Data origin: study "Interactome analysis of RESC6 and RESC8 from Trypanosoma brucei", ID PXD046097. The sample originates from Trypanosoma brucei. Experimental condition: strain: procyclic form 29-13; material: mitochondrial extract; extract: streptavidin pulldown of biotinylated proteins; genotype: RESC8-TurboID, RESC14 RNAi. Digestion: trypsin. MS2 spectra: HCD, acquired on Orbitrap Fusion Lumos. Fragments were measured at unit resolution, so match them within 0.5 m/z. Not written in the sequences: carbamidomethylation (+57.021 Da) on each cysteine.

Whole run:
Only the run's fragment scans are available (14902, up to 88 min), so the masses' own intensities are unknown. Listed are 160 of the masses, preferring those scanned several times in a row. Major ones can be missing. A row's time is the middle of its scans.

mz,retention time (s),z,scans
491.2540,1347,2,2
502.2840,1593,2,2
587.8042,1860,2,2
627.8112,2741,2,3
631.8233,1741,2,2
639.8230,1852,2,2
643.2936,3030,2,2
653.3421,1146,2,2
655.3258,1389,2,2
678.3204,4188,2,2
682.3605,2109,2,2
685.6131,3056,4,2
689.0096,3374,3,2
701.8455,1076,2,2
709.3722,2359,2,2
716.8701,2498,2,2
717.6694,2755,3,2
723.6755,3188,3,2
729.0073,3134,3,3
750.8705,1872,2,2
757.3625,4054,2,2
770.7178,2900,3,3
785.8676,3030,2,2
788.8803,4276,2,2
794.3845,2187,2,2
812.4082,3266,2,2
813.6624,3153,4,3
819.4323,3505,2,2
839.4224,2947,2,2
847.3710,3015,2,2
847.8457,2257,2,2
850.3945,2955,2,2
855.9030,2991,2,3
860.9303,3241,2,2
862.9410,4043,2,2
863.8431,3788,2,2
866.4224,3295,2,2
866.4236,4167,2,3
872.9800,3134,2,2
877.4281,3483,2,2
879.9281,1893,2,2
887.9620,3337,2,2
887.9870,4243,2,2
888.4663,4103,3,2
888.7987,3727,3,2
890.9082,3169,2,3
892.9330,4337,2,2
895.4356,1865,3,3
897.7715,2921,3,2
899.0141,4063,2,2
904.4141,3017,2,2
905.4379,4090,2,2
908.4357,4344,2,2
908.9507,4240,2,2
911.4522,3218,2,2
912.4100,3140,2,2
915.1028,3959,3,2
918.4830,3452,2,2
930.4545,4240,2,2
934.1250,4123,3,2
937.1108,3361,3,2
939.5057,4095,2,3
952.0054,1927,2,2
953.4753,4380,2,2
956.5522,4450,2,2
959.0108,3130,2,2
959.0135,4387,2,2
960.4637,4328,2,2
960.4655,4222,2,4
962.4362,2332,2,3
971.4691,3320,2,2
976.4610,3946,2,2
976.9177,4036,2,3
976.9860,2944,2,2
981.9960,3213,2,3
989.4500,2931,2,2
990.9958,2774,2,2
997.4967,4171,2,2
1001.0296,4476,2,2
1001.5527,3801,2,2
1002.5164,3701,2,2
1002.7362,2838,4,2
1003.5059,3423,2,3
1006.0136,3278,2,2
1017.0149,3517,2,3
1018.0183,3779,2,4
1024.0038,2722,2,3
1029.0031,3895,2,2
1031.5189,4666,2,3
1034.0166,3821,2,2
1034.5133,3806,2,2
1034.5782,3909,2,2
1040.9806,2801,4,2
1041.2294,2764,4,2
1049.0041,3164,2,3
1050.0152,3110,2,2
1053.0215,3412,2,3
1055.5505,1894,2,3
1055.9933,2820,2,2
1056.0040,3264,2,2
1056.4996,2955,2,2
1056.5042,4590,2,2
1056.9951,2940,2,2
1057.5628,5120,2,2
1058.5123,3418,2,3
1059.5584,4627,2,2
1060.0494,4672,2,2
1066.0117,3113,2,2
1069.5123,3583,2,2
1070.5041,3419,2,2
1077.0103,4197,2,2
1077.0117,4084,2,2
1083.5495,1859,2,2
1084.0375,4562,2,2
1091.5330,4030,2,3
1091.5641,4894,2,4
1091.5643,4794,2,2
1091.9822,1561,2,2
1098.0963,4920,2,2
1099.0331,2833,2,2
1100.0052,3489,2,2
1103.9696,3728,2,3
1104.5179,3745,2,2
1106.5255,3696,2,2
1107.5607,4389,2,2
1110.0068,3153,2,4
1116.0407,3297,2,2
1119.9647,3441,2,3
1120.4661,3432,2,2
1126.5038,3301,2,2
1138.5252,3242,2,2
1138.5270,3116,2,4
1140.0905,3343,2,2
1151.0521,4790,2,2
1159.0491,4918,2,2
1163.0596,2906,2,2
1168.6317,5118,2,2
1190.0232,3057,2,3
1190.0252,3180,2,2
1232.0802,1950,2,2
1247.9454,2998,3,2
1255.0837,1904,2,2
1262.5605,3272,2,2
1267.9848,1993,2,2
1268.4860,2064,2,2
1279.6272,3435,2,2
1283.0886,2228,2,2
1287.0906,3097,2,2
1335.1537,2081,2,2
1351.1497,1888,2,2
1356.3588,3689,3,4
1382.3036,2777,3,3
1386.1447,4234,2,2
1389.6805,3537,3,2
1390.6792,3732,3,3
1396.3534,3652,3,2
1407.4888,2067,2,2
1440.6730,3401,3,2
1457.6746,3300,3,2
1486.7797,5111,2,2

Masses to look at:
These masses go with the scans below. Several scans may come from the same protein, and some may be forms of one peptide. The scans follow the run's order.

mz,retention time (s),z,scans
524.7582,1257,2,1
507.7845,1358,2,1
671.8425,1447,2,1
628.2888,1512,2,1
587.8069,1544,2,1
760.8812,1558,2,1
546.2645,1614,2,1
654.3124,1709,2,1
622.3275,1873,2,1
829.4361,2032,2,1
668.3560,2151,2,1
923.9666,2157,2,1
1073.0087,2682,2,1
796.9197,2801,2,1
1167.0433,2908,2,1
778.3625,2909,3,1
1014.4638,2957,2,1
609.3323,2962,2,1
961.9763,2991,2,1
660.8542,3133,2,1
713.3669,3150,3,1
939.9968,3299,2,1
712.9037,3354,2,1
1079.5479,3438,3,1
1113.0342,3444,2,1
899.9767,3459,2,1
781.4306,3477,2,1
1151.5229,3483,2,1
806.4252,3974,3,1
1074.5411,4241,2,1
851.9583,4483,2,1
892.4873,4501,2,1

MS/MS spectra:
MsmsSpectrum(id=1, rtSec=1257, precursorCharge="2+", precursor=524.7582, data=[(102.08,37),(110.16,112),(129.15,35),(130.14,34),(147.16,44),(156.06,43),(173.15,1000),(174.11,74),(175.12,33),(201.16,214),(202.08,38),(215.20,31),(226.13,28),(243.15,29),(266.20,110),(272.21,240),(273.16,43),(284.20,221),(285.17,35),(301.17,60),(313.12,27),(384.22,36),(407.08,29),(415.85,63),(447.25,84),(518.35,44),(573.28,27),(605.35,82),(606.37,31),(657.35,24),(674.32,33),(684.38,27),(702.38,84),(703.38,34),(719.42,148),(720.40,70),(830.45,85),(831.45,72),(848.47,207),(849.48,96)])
Ranked matches: {"SLENSAYHK": "99%"}
Protein: Uncharacterized protein (Tb08.5H5.480, Q57UJ2)
Ion assignments:
110.16: immonium H
129.15: y1-H2O+
147.16: y1+
173.15: a2+
201.16: b2+
266.20: y2-H2O+
284.20: y2+
447.25: y3+
518.35: y4+
605.35: y5+
606.37: y5+ iso1
702.38: y6-NH3+
703.38: y6-NH3+ iso1
719.42: y6+
720.40: y6+ iso1
830.45: y7-H2O+
848.47: y7+
849.48: y7+ iso1

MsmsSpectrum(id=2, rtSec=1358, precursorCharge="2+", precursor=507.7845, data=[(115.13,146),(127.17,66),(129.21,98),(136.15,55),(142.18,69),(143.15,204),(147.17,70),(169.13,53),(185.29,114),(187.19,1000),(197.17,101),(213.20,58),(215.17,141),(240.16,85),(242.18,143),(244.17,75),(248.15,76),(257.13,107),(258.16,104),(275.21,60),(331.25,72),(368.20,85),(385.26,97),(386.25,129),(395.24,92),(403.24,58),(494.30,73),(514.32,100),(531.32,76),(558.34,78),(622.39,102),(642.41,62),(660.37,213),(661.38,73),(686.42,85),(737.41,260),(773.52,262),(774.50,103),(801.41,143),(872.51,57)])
Ranked matches: {"AAVLEQQQK": "99%"}
Protein: Uncharacterized protein (Tb08.5H5.480, Q57UJ2)
Ion assignments:
115.13: a2+
129.21: y1-H2O+
143.15: b2+
147.17: y1+
242.18: b3+
257.13: y2-H2O+
275.21: y2+
385.26: y3-H2O+
386.25: y3-NH3+
403.24: y3+
514.32: y4-NH3+
531.32: y4+
642.41: y5-H2O+
660.37: y5+
661.38: y5+ iso1
773.52: y6+
774.50: y6+ iso1
872.51: y7+

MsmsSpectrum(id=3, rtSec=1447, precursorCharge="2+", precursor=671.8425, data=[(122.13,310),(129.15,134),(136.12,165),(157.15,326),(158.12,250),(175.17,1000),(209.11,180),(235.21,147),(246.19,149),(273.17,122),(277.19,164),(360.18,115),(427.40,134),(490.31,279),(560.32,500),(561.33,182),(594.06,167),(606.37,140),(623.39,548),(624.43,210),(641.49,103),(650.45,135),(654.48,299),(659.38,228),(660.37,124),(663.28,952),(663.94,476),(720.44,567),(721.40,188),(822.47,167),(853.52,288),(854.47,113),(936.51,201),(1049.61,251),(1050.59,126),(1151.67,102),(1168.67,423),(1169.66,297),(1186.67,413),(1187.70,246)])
Ranked matches: {"RHLTDTELSDR": "99%"}
Protein: 3-hydroxyacyl-CoA dehydrogenase C-terminal domain-containing protein (Tb10.70.3190, Q38BJ2)
Ion assignments:
129.15: a1+
157.15: y1-H2O+
175.17: y1+
273.17: y2-NH3+
277.19: b2-NH3+
360.18: y3-NH3+
427.40: b7++
490.31: y4+
594.06: y10++
606.37: b5-NH3+
623.39: b5+
624.43: b5+ iso1
663.28: parent-H2O++
720.44: y6+
721.40: y6+ iso1
853.52: b7+
854.47: b7+ iso1
936.51: y8+
1049.61: y9+
1050.59: y9+ iso1
1151.67: b10-NH3+
1168.67: b10+
1186.67: y10+
1187.70: y10+ iso1

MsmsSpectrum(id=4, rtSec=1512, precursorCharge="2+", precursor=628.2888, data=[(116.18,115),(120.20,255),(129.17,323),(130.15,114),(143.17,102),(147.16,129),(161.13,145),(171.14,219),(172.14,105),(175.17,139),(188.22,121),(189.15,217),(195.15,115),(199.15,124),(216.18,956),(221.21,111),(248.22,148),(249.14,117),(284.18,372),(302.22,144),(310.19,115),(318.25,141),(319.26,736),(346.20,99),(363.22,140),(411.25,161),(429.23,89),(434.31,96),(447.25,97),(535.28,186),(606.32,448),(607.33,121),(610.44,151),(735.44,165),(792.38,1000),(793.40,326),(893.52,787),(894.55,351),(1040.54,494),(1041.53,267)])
Ranked matches: {"TNFTGEATDGSR": "90%"}
Protein: Uncharacterized protein (Tb08.5H5.480, Q57UJ2)
Ion assignments:
120.20: immonium F
175.17: y1+
188.22: a2+
199.15: b2-NH3+
216.18: b2+
302.22: y3-NH3+
319.26: y3+
346.20: b3-NH3+
363.22: b3+
434.31: y4+
447.25: b4-NH3+
535.28: y5+
606.32: y6+
607.33: y6+ iso1
735.44: y7+
792.38: y8+
793.40: y8+ iso1
893.52: y9+
894.55: y9+ iso1
1040.54: y10+
1041.53: y10+ iso1

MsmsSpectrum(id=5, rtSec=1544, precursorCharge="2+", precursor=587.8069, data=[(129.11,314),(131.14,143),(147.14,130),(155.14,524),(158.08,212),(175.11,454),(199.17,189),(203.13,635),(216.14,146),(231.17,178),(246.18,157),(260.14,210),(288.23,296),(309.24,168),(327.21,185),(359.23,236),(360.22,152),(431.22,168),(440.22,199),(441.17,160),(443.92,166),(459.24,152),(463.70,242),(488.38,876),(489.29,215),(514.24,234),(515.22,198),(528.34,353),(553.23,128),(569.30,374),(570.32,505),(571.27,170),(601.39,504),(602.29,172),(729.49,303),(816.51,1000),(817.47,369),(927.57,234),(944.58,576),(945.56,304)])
Ranked matches: {"VMQSQLGANAR": "99%"}
Protein: Uncharacterized protein (Tb07.5F10.840, Q57UM3)
Ion assignments:
158.08: y1-NH3+
175.11: y1+
203.13: a2+
231.17: b2+
246.18: y2+
359.23: b3+
431.22: y4+
488.38: y5+
489.29: y5+ iso1
601.39: y6+
602.29: y6+ iso1
729.49: y7+
816.51: y8+
817.47: y8+ iso1
927.57: y9-NH3+
944.58: y9+
945.56: y9+ iso1

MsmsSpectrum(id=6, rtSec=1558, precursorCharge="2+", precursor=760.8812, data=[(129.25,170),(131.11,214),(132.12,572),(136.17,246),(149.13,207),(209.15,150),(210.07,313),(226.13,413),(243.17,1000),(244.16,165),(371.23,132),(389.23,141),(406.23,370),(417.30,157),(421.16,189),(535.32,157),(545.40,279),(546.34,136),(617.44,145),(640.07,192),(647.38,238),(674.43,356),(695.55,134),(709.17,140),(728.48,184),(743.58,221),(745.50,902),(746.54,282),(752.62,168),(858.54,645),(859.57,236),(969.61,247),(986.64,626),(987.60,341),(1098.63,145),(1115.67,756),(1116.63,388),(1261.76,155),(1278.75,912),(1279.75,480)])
Ranked matches: unassigned

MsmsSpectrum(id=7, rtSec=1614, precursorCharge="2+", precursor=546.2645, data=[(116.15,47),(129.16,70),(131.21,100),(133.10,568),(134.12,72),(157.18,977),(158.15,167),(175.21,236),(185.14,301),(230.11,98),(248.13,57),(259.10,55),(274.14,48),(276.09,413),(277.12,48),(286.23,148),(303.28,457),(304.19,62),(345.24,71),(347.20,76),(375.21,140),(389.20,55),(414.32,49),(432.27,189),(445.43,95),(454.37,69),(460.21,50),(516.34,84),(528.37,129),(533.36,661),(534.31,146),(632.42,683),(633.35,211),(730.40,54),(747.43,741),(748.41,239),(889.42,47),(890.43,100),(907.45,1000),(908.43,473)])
Ranked matches: {"ALCDVTEQR": "99%"}
Protein: Uncharacterized protein (Tb08.5H5.480, Q57UJ2)
Ion assignments:
157.18: a2+
175.21: y1+
185.14: b2+
286.23: y2-NH3+
303.28: y2+
345.24: b3+
414.32: y3-H2O+
432.27: y3+
445.43: y7-H2O++
454.37: y7++
460.21: b4+
516.34: y4-NH3+
533.36: y4+
534.31: y4+ iso1
632.42: y5+
633.35: y5+ iso1
730.40: y6-NH3+
747.43: y6+
748.41: y6+ iso1
889.42: y7-H2O+
890.43: y7-NH3+
907.45: y7+
908.43: y7+ iso1

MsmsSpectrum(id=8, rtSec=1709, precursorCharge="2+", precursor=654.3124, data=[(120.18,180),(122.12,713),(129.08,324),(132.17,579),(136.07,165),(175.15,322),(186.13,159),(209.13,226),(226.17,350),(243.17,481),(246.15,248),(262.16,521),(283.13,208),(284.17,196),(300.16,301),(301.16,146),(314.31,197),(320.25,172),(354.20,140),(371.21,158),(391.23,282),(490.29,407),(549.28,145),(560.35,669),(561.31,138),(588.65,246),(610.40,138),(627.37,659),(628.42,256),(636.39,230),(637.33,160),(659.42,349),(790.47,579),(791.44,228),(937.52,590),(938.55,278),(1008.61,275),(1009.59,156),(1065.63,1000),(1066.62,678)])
Ranked matches: {"NQGAFYHVESR": "99%"}
Protein: oxoglutarate dehydrogenase (succinyl-transferring) (Tb11.01.1740, Q383T1)
Ion assignments:
120.18: immonium F
136.07: immonium Y
175.15: y1+
226.17: b2-NH3+
243.17: b2+
262.16: y2+
283.13: b3-NH3+
300.16: b3+
314.31: y5++
354.20: b4-NH3+
371.21: b4+
391.23: y3+
490.29: y4+
610.40: y5-NH3+
627.37: y5+
628.42: y5+ iso1
790.47: y6+
791.44: y6+ iso1
937.52: y7+
938.55: y7+ iso1
1008.61: y8+
1009.59: y8+ iso1
1065.63: y9+
1066.62: y9+ iso1

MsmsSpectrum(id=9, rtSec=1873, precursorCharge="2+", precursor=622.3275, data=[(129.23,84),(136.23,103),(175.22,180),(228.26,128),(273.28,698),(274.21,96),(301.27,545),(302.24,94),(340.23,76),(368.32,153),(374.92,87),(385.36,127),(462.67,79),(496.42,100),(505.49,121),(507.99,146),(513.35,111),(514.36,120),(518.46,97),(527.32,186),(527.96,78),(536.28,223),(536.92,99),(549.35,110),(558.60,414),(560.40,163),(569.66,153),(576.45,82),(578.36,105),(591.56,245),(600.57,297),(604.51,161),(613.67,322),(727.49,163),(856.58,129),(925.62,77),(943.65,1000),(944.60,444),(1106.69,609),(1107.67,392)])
Ranked matches: {"HYSETIQPLR": "99%"}
Protein: Uncharacterized protein (Tb08.5H5.480, Q57UJ2)
Ion assignments:
136.23: immonium Y
175.22: y1+
273.28: a2+
301.27: b2+
368.32: y3-NH3+
385.36: y3+
496.42: y4-NH3+
513.35: y4+
613.67: parent-H2O++
727.49: y6+
856.58: y7+
925.62: y8-H2O+
943.65: y8+
944.60: y8+ iso1
1106.69: y9+
1107.67: y9+ iso1

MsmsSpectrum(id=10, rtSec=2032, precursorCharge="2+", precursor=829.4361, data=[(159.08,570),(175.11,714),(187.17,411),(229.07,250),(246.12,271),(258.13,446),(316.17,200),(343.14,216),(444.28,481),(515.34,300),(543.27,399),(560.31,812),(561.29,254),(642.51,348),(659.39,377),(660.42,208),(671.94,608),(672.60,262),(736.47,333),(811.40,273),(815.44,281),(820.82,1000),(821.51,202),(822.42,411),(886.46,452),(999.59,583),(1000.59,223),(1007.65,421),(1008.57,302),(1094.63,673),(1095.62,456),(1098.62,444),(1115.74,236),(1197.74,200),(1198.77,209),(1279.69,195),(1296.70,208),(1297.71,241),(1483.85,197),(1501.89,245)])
Ranked matches: {"SVEQVVLANGESNRR": "90%"}
Protein: Uncharacterized protein (Tb08.5H5.480, Q57UJ2)
Ion assignments:
159.08: a2+
175.11: y1+
187.17: b2+
316.17: b3+
444.28: b4+
515.34: a5+ or y4-NH3+
543.27: b5+
642.51: b6+
671.94: y12++
736.47: y13++
815.44: y7-NH3+
820.82: parent-H2O++
1115.74: y10+
1197.74: y11-NH3+
1483.85: b14+

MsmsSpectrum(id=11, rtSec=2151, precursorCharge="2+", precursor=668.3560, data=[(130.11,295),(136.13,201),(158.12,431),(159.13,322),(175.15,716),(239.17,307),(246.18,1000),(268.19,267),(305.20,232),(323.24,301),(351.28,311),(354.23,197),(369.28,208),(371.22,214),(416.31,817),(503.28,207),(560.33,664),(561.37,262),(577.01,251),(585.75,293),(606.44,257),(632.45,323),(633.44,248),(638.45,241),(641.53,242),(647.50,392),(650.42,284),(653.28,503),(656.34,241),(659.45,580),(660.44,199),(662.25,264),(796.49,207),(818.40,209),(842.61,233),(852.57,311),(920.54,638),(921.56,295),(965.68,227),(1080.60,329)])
Ranked matches: {"VRDLGYTDALGR": "99%"}
Protein: Uncharacterized protein (Tb08.5H5.480, Q57UJ2)
Ion assignments:
136.13: immonium Y
158.12: y1-NH3+
175.15: y1+
239.17: b2-NH3+
354.23: b3-NH3+
371.22: b3+
416.31: y4+
632.45: y6+
659.45: parent-H2O++
852.57: y8+
920.54: b8+
921.56: b8+ iso1
965.68: y9+
1080.60: y10+

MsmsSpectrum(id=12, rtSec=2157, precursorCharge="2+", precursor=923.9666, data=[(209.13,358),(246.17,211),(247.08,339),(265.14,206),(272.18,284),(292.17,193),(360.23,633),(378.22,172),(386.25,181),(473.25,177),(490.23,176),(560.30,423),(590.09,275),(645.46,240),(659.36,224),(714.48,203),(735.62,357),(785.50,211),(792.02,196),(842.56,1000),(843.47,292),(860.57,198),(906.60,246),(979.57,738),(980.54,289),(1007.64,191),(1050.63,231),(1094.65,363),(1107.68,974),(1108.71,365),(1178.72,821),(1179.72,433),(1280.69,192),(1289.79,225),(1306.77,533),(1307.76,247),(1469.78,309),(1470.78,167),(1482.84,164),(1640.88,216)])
Ranked matches: {"YTLYQAGAHGAQLSNPR": "99%"}
Protein: Uncharacterized protein (Tb08.5H5.480, Q57UJ2)
Ion assignments:
265.14: b2+
272.18: y2+
360.23: b3-H2O+
378.22: b3+
386.25: y3+
473.25: y4+
490.23: y9++
590.09: y12++
714.48: y6+
735.62: y14++
785.50: y7+
792.02: y15++
842.56: y8+
843.47: y8+ iso1
979.57: y9+
980.54: y9+ iso1
1050.63: y10+
1107.68: y11+
1108.71: y11+ iso1
1178.72: y12+
1179.72: y12+ iso1
1289.79: y13-NH3+
1306.77: y13+
1307.76: y13+ iso1
1469.78: y14+
1470.78: y14+ iso1

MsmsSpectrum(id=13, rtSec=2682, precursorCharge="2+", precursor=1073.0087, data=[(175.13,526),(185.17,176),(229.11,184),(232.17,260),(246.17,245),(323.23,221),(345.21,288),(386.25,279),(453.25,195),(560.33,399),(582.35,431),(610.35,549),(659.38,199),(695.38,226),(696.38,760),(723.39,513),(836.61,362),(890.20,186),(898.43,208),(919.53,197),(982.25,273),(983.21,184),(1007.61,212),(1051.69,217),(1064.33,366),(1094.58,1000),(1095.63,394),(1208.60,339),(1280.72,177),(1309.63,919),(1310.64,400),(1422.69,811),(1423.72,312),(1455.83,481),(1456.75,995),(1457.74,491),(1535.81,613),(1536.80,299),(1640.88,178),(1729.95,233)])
Ranked matches: {"CAIAGHLITNPVSDGGEYDR": "99%"}
Protein: Uncharacterized protein (Tb07.5F10.840, Q57UM3)
Ion assignments:
175.13: y1+
232.17: b2+
345.21: b3+
453.25: y3+
582.35: y4+
610.35: b6+
695.38: a7+
696.38: y6+
723.39: b7+
836.61: b8+
898.43: y8+
919.53: b9-H2O+
1051.69: b10+
1064.33: parent-H2O++
1094.58: y10+
1095.63: y10+ iso1
1208.60: y11+
1309.63: y12+
1310.64: y12+ iso1
1422.69: y13+
1423.72: y13+ iso1
1535.81: y14+
1536.80: y14+ iso1
1729.95: y16+

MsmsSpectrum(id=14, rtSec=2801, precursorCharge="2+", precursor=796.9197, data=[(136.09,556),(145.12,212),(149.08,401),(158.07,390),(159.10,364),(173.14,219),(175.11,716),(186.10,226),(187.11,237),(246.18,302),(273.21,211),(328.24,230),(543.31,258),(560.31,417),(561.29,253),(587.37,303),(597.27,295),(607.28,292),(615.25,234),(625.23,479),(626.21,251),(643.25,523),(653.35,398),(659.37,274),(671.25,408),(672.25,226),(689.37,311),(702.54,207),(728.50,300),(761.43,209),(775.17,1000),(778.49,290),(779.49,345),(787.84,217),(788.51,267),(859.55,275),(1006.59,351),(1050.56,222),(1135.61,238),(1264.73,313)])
Ranked matches: {"TAREEFMGQVVGIR": "99%"}
Protein: Uncharacterized protein (Tb08.5H5.480, Q57UJ2)
Ion assignments:
145.12: a2+
173.14: b2+
175.11: y1+
328.24: y3-NH3+
543.31: y5+
587.37: b5+
653.35: b12++ or y6-H2O+
728.50: y7+
787.84: parent-H2O++
859.55: y8+
1006.59: y9+
1050.56: b9+
1135.61: y10+
1264.73: y11+

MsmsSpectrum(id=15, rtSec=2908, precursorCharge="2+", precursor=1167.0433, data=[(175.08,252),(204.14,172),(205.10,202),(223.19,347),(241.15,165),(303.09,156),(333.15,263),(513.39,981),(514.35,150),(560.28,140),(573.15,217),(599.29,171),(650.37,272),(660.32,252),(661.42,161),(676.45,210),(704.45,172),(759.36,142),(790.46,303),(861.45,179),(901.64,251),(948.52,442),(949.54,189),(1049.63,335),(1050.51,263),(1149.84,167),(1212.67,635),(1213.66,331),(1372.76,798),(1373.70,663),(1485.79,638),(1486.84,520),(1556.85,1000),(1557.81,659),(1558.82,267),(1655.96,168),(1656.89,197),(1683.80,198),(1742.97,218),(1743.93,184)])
Ranked matches: {"CATGGGSSVALCYTSANYPLQR": "99%"}
Protein: Aldehyde dehydrogenase domain-containing protein (Tb08.6H23.40, Q57U66)
Ion assignments:
175.08: y1+
204.14: a2+
303.09: y2+
333.15: b3+
513.39: y4+
514.35: y4+ iso1
573.15: b7-H2O+
650.37: a8+
660.32: b8-H2O+
676.45: y5+
759.36: b9-H2O+
790.46: y6+
861.45: y7+
948.52: y8+
949.54: y8+ iso1
1049.63: y9+
1050.51: y9+ iso1
1212.67: y10+
1213.66: y10+ iso1
1372.76: y11+
1373.70: y11+ iso1
1485.79: y12+
1486.84: y12+ iso1
1556.85: y13+
1557.81: y13+ iso1
1655.96: y14+
1656.89: y14+ iso1
1742.97: y15+
1743.93: y15+ iso1

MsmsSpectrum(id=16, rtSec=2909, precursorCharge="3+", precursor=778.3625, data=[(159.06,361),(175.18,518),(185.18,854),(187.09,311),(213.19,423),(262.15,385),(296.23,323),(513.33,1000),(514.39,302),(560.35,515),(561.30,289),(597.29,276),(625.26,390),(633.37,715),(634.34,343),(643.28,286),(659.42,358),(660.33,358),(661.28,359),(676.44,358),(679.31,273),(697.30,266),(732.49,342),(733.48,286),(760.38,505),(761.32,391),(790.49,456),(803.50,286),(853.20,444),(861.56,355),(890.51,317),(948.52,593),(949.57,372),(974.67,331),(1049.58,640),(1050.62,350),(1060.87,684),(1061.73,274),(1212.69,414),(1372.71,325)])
The same neutral mass as scan 15, at another charge and at about the same time. Shared peaks include that scan's y4+, y5+, y6+, y7+, y8+, y9+, y10+ and y11+.
Ranked matches: {"CATGGGSSVALCYTSANYPLQR": "90%"}
Protein: Aldehyde dehydrogenase domain-containing protein (Tb08.6H23.40, Q57U66)
Ion assignments:
175.18: y1+
513.33: y4+
514.39: y4+ iso1
660.33: b8-H2O+
676.44: y5+
790.49: y6+
861.56: y7+
948.52: y8+
949.57: y8+ iso1
1049.58: y9+
1050.62: y9+ iso1
1212.69: y10+
1372.71: y11+

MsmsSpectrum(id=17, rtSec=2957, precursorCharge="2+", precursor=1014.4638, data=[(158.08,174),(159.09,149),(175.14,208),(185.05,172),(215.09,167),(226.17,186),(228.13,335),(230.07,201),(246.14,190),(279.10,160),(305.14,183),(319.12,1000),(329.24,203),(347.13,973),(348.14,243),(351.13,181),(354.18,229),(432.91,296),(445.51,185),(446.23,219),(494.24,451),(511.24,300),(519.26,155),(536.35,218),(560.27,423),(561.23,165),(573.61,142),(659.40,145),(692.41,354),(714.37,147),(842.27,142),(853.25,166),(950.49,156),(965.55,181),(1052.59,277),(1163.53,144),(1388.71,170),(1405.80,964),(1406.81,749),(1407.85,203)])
Ranked matches: {"CWFQPQQSSGEGVNQFK as its M+1 isotope": "90%"}
Protein: Uncharacterized protein (Tb07.5F10.840, Q57UM3)
Ion assignments:
319.12: a2+
329.24: b2-H2O+
347.13: b2+
494.24: b3+
519.26: y4-NH3+
536.35: y4+
692.41: y6+
965.55: y9+
1052.59: y10+
1163.53: y11-NH3+
1388.71: y13-NH3+
1405.80: y13+
1406.81: y13+ iso1

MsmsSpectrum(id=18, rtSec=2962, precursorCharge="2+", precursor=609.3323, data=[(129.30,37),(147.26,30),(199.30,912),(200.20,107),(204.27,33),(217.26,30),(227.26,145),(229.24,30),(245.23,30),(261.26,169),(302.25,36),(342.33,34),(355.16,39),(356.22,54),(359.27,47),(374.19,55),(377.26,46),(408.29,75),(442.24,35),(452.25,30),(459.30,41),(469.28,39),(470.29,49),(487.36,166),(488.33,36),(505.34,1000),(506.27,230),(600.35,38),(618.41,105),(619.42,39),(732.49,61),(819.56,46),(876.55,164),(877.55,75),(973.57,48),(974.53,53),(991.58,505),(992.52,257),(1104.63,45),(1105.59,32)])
Ranked matches: {"LIDGSNLPFGGK": "99%"}
Protein: Uncharacterized protein (Tb08.5H5.480, Q57UJ2)
Ion assignments:
147.26: y1+
199.30: a2+
204.27: y2+
227.26: b2+
261.26: y3+
342.33: b3+
408.29: y4+
469.28: b5-NH3+
487.36: y5-H2O+
505.34: y5+
506.27: y5+ iso1
618.41: y6+
619.42: y6+ iso1
732.49: y7+
819.56: y8+
876.55: y9+
877.55: y9+ iso1
973.57: y10-H2O+
974.53: y10-NH3+
991.58: y10+
992.52: y10+ iso1
1104.63: y11+
1105.59: y11+ iso1

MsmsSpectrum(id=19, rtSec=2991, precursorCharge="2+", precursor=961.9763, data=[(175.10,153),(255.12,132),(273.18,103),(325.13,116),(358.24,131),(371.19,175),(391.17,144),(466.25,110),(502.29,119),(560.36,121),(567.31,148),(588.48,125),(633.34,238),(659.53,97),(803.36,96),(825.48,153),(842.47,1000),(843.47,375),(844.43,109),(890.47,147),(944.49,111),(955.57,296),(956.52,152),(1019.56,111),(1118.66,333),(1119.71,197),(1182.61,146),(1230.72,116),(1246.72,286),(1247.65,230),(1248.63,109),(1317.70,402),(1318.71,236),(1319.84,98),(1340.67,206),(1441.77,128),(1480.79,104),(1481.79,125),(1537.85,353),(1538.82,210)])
Ranked matches: {"GGSALGYAQYLPNENNVR": "99%"}
Protein: ATP-dependent zinc metallopeptidase, putative (Tb04.1D20.320, Q57Y25)
Ion assignments:
175.10: y1+
255.12: b4-H2O+
273.18: b4+
358.24: a5+
371.19: y3-NH3+
502.29: y4+
588.48: b7-H2O+
659.53: y11++ or b8-H2O+
825.48: y7-NH3+
842.47: y7+
843.47: y7+ iso1
955.57: y8+
956.52: y8+ iso1
1118.66: y9+
1119.71: y9+ iso1
1246.72: y10+
1247.65: y10+ iso1
1317.70: y11+
1318.71: y11+ iso1
1480.79: y12+
1537.85: y13+
1538.82: y13+ iso1

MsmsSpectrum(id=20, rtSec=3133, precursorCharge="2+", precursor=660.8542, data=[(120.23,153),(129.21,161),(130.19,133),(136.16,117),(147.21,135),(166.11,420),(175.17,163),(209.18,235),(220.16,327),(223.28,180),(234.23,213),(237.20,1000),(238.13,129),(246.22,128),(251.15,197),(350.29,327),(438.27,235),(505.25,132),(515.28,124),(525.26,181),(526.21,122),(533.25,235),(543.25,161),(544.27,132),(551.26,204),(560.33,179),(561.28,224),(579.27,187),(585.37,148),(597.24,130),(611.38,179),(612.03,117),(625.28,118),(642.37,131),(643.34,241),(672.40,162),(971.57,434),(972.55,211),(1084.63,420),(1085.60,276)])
Ranked matches: {"VHLGLESFGFSK": "99%"}
Protein: oxoglutarate dehydrogenase (succinyl-transferring) (Tb11.01.1740, Q383T1)
Ion assignments:
120.23: immonium F
129.21: y1-H2O+
147.21: y1+
209.18: a2+
234.23: y2+
237.20: b2+
350.29: b3+
438.27: y4+
585.37: y5+
611.38: y11++
672.40: y6+
971.57: y9+
972.55: y9+ iso1
1084.63: y10+
1085.60: y10+ iso1

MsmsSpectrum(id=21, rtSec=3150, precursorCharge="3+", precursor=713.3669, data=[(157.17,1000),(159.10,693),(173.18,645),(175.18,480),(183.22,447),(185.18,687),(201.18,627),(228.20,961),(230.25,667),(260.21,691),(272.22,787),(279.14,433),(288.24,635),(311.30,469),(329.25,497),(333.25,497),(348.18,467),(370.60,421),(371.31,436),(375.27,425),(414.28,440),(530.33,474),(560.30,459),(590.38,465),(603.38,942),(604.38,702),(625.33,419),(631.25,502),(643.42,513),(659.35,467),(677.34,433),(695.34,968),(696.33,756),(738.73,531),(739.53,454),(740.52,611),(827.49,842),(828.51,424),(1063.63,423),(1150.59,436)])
Ranked matches: {"ALSEIM[+15.9949]HEAQALSHSVELR as its M+1 isotope": "90%"}
Protein: Aldehyde dehydrogenase domain-containing protein (Tb08.6H23.40, Q57U66)
Ion assignments:
157.17: a2+ or y1-H2O+
175.18: y1+
185.18: b2+
272.22: b3+
288.24: y2+
414.28: y7++
603.38: y5+
740.52: y6+
827.49: y7+
828.51: y7+ iso1

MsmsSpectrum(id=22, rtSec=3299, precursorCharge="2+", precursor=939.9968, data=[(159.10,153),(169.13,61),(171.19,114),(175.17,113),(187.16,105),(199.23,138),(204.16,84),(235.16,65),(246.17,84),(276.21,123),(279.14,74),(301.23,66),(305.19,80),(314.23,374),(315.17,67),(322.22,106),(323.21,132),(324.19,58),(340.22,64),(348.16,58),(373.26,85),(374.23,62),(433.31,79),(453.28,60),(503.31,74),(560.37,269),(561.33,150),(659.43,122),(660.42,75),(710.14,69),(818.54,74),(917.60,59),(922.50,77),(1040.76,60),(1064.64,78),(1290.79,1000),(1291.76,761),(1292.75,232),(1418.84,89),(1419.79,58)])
Ranked matches: {"VVDFKPEFVCLTAPTR": "99%"}
Protein: Hypoxanthine-guanine phosphoribosyltransferase, putative (Tb10.70.6660, Q38CA1)
Ion assignments:
171.19: a2+
175.17: y1+
199.23: b2+
276.21: y2+
314.23: b3+
373.26: y3+
433.31: a4+
710.14: y12++
818.54: y7+
917.60: y8+
1064.64: y9+
1290.79: y11+
1291.76: y11+ iso1
1418.84: y12+
1419.79: y12+ iso1

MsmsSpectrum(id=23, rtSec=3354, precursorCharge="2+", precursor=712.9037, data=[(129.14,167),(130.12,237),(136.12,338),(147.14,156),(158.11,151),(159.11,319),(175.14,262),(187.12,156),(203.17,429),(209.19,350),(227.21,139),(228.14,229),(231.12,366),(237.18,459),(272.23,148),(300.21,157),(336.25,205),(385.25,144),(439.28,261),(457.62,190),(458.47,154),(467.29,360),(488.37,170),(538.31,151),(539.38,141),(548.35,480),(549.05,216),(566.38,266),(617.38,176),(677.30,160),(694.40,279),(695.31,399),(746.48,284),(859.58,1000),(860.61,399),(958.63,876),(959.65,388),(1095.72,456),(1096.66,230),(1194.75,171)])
Ranked matches: {"MVVHVLEELSLR": "99%"}
Protein: Uncharacterized protein (Tb08.5H5.480, Q57UJ2)
Ion assignments:
158.11: y1-NH3+
175.14: y1+
203.17: a2+
231.12: b2+
439.28: a4+
467.29: b4+
488.37: y4+
538.31: a5+
548.35: b5-H2O+ or y9++
566.38: b5+
617.38: y5+
746.48: y6+
859.58: y7+
860.61: y7+ iso1
958.63: y8+
959.65: y8+ iso1
1095.72: y9+
1096.66: y9+ iso1
1194.75: y10+

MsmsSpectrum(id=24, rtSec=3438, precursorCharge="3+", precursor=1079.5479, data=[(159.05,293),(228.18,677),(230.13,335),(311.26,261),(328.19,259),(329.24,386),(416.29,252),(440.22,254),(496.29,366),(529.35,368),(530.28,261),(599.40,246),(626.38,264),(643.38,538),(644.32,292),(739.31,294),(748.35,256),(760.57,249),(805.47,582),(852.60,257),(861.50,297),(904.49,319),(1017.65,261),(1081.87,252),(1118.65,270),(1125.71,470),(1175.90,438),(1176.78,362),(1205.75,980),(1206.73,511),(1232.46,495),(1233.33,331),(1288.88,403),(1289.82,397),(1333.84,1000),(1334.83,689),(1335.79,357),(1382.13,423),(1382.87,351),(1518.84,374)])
Ranked matches: {"INTQWLLTSGTTEANAW[+15.9949]KSTLVGHDTFTK": "15%", "INTQW[+15.9949]LLTSGTTEANAWKSTLVGHDTFTK": "15%", "none of these": "70%"}
Protein: Streptavidin (P22629, Streptomyces avidinii), a common contaminant, if the peptide is right
Ion assignments (top candidate):
159.05: immonium W
228.18: b2+
311.26: b3-H2O+
329.24: b3+
440.22: b4-NH3+
496.29: y4+
529.35: b9++
626.38: b5-NH3+
643.38: b5+
644.32: b5+ iso1
748.35: y6+
805.47: y7+
852.60: b7-NH3+ or y15-NH3++
904.49: y8+
1017.65: y9+
1081.87: y20-H2O++
1118.65: y10+
1205.75: y11+
1206.73: y11+ iso1
1333.84: y12+
1334.83: y12+ iso1
1518.84: y13-NH3+

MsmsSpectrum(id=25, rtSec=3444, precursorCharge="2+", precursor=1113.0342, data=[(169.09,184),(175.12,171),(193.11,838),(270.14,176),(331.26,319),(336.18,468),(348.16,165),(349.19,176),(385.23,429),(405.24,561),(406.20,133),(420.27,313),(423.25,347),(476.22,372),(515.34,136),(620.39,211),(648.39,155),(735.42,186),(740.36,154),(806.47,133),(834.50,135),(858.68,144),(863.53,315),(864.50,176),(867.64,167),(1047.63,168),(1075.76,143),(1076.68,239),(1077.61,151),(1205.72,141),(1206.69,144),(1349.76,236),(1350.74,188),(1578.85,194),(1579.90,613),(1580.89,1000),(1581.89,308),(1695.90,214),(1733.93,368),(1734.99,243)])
Ranked matches: {"VGNNFDPSSTMGALVSSSAVER": "90%"}
Protein: Aldehyde dehydrogenase, putative (Tb10.70.0630, Q38AY7)
Ion assignments:
175.12: y1+
385.23: b4+
515.34: b5-NH3+
648.39: y6+
735.42: y7+
834.50: y8+
1075.76: y11+
1206.69: y12+
1578.85: y16+
1733.93: b18-H2O+
1734.99: b18-H2O+ iso1

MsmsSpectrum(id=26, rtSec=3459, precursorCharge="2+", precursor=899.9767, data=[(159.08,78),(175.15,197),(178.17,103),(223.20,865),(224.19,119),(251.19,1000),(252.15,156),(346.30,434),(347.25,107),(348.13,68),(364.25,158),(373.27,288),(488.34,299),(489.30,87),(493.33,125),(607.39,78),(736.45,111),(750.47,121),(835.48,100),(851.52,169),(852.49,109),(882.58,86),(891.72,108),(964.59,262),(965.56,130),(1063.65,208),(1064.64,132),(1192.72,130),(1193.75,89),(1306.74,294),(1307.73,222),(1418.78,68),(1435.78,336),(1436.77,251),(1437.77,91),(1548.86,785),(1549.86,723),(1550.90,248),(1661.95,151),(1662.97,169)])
Ranked matches: {"HLLENEVLTFDDVVR": "99%"}
Protein: ATP-dependent zinc metallopeptidase, putative (Tb04.1D20.320, Q57Y25)
Ion assignments:
175.15: y1+
223.20: a2+
251.19: b2+
346.30: b3-H2O+
364.25: b3+
373.27: y3+
488.34: y4+
489.30: y4+ iso1
493.33: b4+
607.39: b5+
736.45: b6+
750.47: y6+
835.48: b7+
851.52: y7+
852.49: y7+ iso1
964.59: y8+
965.56: y8+ iso1
1063.65: y9+
1064.64: y9+ iso1
1192.72: y10+
1193.75: y10+ iso1
1306.74: y11+
1307.73: y11+ iso1
1418.78: y12-NH3+
1435.78: y12+
1436.77: y12+ iso1
1548.86: y13+
1549.86: y13+ iso1
1661.95: y14+
1662.97: y14+ iso1

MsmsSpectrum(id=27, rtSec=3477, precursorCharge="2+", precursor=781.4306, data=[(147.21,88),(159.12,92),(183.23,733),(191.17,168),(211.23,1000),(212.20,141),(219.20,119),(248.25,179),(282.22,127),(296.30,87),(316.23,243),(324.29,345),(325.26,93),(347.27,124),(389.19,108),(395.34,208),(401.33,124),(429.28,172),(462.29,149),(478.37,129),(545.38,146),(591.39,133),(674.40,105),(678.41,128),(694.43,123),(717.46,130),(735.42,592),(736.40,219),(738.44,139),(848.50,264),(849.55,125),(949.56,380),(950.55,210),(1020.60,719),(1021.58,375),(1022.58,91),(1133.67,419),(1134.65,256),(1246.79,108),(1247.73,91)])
Ranked matches: {"FAPLIATIGSEDVTK": "99%"}
Protein: Succinate dehydrogenase subunit (Tb08.26E13.310, Q57X18)
Ion assignments:
147.21: y1+
191.17: a2+
219.20: b2+
248.25: y2+
316.23: b3+
347.27: y3+
401.33: a4+
429.28: b4+
462.29: y4+
591.39: y5+
678.41: y6+
717.46: y7-H2O+
735.42: y7+
736.40: y7+ iso1
848.50: y8+
849.55: y8+ iso1
949.56: y9+
950.55: y9+ iso1
1020.60: y10+
1021.58: y10+ iso1
1133.67: y11+
1134.65: y11+ iso1
1246.79: y12+
1247.73: y12+ iso1

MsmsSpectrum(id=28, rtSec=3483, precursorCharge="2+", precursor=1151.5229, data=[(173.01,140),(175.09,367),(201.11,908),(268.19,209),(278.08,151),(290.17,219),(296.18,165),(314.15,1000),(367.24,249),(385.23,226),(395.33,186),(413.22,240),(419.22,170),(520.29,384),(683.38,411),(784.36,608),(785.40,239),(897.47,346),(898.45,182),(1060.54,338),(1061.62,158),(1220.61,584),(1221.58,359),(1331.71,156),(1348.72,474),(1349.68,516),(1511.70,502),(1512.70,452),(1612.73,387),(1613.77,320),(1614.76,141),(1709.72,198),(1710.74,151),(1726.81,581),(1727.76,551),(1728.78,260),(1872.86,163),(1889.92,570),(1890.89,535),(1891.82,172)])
Ranked matches: {"EAIVYNTYQCYLTYTEDR": "99%"}
Protein: Proline dehydrogenase (Tb07.8P12.290, Q57U33)
Ion assignments:
173.01: a2+
175.09: y1+
201.11: b2+
290.17: y2+
296.18: b3-H2O+
314.15: b3+
385.23: a4+
395.33: b4-H2O+
413.22: b4+
419.22: y3+
520.29: y4+
683.38: y5+
784.36: y6+
785.40: y6+ iso1
897.47: y7+
898.45: y7+ iso1
1060.54: y8+
1061.62: y8+ iso1
1220.61: y9+
1221.58: y9+ iso1
1348.72: y10+
1511.70: y11+
1512.70: y11+ iso1
1612.73: y12+
1613.77: y12+ iso1
1709.72: y13-NH3+
1710.74: y13-NH3+ iso1
1726.81: y13+
1727.76: y13+ iso1
1872.86: y14-NH3+
1889.92: y14+
1890.89: y14+ iso1

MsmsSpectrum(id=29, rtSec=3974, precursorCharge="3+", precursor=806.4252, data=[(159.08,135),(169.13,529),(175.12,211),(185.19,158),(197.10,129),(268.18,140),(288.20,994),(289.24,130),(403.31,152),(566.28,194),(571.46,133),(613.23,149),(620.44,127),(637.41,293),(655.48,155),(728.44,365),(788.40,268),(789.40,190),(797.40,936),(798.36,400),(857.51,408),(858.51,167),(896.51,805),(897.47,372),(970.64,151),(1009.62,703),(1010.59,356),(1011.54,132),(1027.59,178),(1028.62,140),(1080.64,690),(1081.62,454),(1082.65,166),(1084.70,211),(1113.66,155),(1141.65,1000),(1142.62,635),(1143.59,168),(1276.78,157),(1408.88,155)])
Ranked matches: {"LRTELDELGGGPVALVCAYDLR": "99%"}
Protein: Aldehyde dehydrogenase domain-containing protein (Tb08.6H23.40, Q57U66)
Ion assignments:
175.12: y1+
288.20: y2+
403.31: y3+
566.28: y4+
571.46: b11++
637.41: y5+
728.44: b6+
797.40: y6+
798.36: y6+ iso1
857.51: b7+
858.51: b7+ iso1
896.51: y7+
897.47: y7+ iso1
970.64: b8+
1009.62: y8+
1010.59: y8+ iso1
1027.59: b9+
1028.62: b9+ iso1
1080.64: y9+
1081.62: y9+ iso1
1084.70: b10+
1141.65: b11+
1142.62: b11+ iso1
1276.78: y11+
1408.88: b14+

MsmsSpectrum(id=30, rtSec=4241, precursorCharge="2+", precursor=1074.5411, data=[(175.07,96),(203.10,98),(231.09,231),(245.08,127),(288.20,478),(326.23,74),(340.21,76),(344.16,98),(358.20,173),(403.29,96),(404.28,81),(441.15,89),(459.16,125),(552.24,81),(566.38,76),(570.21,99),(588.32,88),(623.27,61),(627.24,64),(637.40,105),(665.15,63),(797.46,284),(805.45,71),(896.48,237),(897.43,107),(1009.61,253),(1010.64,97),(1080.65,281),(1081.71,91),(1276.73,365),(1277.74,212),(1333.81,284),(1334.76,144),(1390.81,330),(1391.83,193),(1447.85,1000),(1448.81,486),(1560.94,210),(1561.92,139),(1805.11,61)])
Relative to scan 29, this peptide measures about 269.19 Da lighter. The peaks in common include that scan's y2+, y3+, y4+, y5+, y7+, y8+, y9+ and y11+. Moved by the same mass: that scan's b6+ to 459.16 (b4+ here), b7+ to 588.32 (b5+ here).
Ranked matches: {"TELDELGGGPVALVCAYDLR": "99%"}
Protein: Aldehyde dehydrogenase domain-containing protein (Tb08.6H23.40, Q57U66)
Ion assignments:
175.07: y1+
203.10: a2+
231.09: b2+
288.20: y2+
326.23: b3-H2O+
344.16: b3+
403.29: y3+
441.15: b4-H2O+
459.16: b4+
566.38: y4+
570.21: b5-H2O+
588.32: b5+
637.40: y5+
797.46: y6+ or b8-H2O+
896.48: y7+
897.43: y7+ iso1
1009.61: y8+
1010.64: y8+ iso1
1080.65: y9+
1081.71: y9+ iso1
1276.73: y11+
1277.74: y11+ iso1
1333.81: y12+
1334.76: y12+ iso1
1390.81: y13+
1391.83: y13+ iso1
1447.85: y14+
1448.81: y14+ iso1
1560.94: y15+
1561.92: y15+ iso1
1805.11: y17+

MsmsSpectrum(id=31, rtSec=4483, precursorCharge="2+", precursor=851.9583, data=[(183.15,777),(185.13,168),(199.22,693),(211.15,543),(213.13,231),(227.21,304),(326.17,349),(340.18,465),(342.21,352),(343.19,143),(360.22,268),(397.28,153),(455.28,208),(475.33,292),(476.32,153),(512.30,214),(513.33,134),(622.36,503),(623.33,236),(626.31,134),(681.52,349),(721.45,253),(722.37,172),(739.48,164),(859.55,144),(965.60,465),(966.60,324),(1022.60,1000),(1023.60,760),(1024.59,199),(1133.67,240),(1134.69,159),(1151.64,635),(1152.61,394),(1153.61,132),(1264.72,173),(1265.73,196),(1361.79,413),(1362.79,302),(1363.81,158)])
Ranked matches: {"LLDPLEGPFVFDNVK": "99%"}
Protein: Uncharacterized protein (Tb08.5H5.480, Q57UJ2)
Ion assignments:
199.22: a2+
227.21: b2+
342.21: b3+
360.22: y3+
475.33: y4+
622.36: y5+
623.33: y5+ iso1
681.52: b6+ or y12++
721.45: y6+
965.60: y8+
966.60: y8+ iso1
1022.60: y9+
1023.60: y9+ iso1
1133.67: y10-H2O+
1134.69: y10-H2O+ iso1
1151.64: y10+
1152.61: y10+ iso1
1264.72: y11+
1361.79: y12+
1362.79: y12+ iso1

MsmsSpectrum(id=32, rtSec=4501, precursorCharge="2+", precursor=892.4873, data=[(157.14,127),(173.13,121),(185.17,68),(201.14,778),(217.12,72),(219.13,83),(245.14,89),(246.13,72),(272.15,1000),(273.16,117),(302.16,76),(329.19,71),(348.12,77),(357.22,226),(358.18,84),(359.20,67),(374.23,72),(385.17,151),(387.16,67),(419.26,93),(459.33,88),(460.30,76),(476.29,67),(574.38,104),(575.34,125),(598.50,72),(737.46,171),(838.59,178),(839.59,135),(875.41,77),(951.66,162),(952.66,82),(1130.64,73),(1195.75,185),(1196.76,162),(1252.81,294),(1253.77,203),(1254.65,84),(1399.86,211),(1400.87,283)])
Ranked matches: {"AEAIFGPFLTYNTLVK": "99%"}
Protein: Proline dehydrogenase (Tb07.8P12.290, Q57U33)
Ion assignments:
173.13: a2+
201.14: b2+
272.15: b3+
357.22: a4+
385.17: b4+
476.29: y8++
574.38: y5+
598.50: y10++
737.46: y6+
838.59: y7+
951.66: y8+
952.66: y8+ iso1
1195.75: y10+
1196.76: y10+ iso1
1252.81: y11+
1253.77: y11+ iso1
1399.86: y12+

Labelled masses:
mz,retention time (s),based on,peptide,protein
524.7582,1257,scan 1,SLENSAYHK,Tb08.5H5.480
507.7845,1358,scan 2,AAVLEQQQK,Tb08.5H5.480
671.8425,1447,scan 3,RHLTDTELSDR,3-hydroxyacyl-CoA dehydrogenase C-terminal domain-containing protein (Q38BJ2)
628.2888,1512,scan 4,TNFTGEATDGSR,Tb08.5H5.480
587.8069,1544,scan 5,VMQSQLGANAR,Tb07.5F10.840
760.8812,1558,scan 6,unknown,-
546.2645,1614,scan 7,ALCDVTEQR,Tb08.5H5.480
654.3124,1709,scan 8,NQGAFYHVESR,oxoglutarate dehydrogenase (succinyl-transferring) (Q383T1)
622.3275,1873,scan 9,HYSETIQPLR,Tb08.5H5.480
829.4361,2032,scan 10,SVEQVVLANGESNRR,Tb08.5H5.480
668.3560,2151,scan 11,VRDLGYTDALGR,Tb08.5H5.480
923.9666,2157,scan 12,YTLYQAGAHGAQLSNPR,Tb08.5H5.480
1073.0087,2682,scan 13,CAIAGHLITNPVSDGGEYDR,Tb07.5F10.840
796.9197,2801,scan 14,TAREEFMGQVVGIR,Tb08.5H5.480
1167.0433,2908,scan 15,CATGGGSSVALCYTSANYPLQR,Tb08.6H23.40
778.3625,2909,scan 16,CATGGGSSVALCYTSANYPLQR,Tb08.6H23.40
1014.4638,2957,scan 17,CWFQPQQSSGEGVNQFK as its M+1 isotope,Tb07.5F10.840
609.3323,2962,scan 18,LIDGSNLPFGGK,Tb08.5H5.480
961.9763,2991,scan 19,GGSALGYAQYLPNENNVR,Tb04.1D20.320
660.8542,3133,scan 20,VHLGLESFGFSK,oxoglutarate dehydrogenase (succinyl-transferring) (Q383T1)
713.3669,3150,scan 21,ALSEIM[+15.9949]HEAQALSHSVELR as its M+1 isotope,Tb08.6H23.40
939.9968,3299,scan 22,VVDFKPEFVCLTAPTR,"Hypoxanthine-guanine phosphoribosyltransferase, putative (Q38CA1)"
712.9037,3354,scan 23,MVVHVLEELSLR,Tb08.5H5.480
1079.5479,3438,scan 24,INTQWLLTSGTTEANAW[+15.9949]KSTLVGHDTFTK (only a guess),"Streptavidin (P22629) of Streptomyces avidinii, a contaminant, if the peptide is right"
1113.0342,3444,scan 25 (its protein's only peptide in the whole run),VGNNFDPSSTMGALVSSSAVER,"Aldehyde dehydrogenase, putative (Q38AY7) (rests on one peptide)"
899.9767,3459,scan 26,HLLENEVLTFDDVVR,Tb04.1D20.320
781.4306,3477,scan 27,FAPLIATIGSEDVTK,Tb08.26E13.310
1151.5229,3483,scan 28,EAIVYNTYQCYLTYTEDR,Tb07.8P12.290
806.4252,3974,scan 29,LRTELDELGGGPVALVCAYDLR,Tb08.6H23.40
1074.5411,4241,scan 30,TELDELGGGPVALVCAYDLR,Tb08.6H23.40
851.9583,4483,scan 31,LLDPLEGPFVFDNVK,Tb08.5H5.480
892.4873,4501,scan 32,AEAIFGPFLTYNTLVK,Tb07.8P12.290

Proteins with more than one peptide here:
- Scans 1, 2, 4, 7, 9, 10, 11, 12, 14, 18, 23 and 31: 12 peptides of Uncharacterized protein (Tb08.5H5.480, Q57UJ2). These scans cover residues 166-182, 536-544, 748-761, 986-1006, 1057-1068, 1373-1384, 1494-1508, 1567-1575, 1619-1628, 1669-1683 and 1705-1716 of its 1788 residues.
- Scans 5, 13 and 17: 3 peptides of Uncharacterized protein (Tb07.5F10.840, Q57UM3). These scans cover residues 294-310, 462-472 and 1419-1438 of its 1452 residues.
- Scans 8 and 20: 2 peptides of oxoglutarate dehydrogenase (succinyl-transferring) (Tb11.01.1740, Q383T1). These scans cover residues 157-168 and 952-962 of its 1005 residues.
- Scans 15, 16, 21, 29 and 30: 4 peptides of Aldehyde dehydrogenase domain-containing protein (Tb08.6H23.40, Q57U66). These scans cover residues 83-101, 186-207 and 517-538 of its 559 residues.
- Scans 19 and 26: 2 peptides of ATP-dependent zinc metallopeptidase, putative (Tb04.1D20.320, Q57Y25). These scans cover residues 722-739 and 847-861 of its 877 residues.
- Scans 28 and 32: 2 peptides of Proline dehydrogenase (Tb07.8P12.290, Q57U33). These scans cover residues 68-83 and 367-384 of its 556 residues.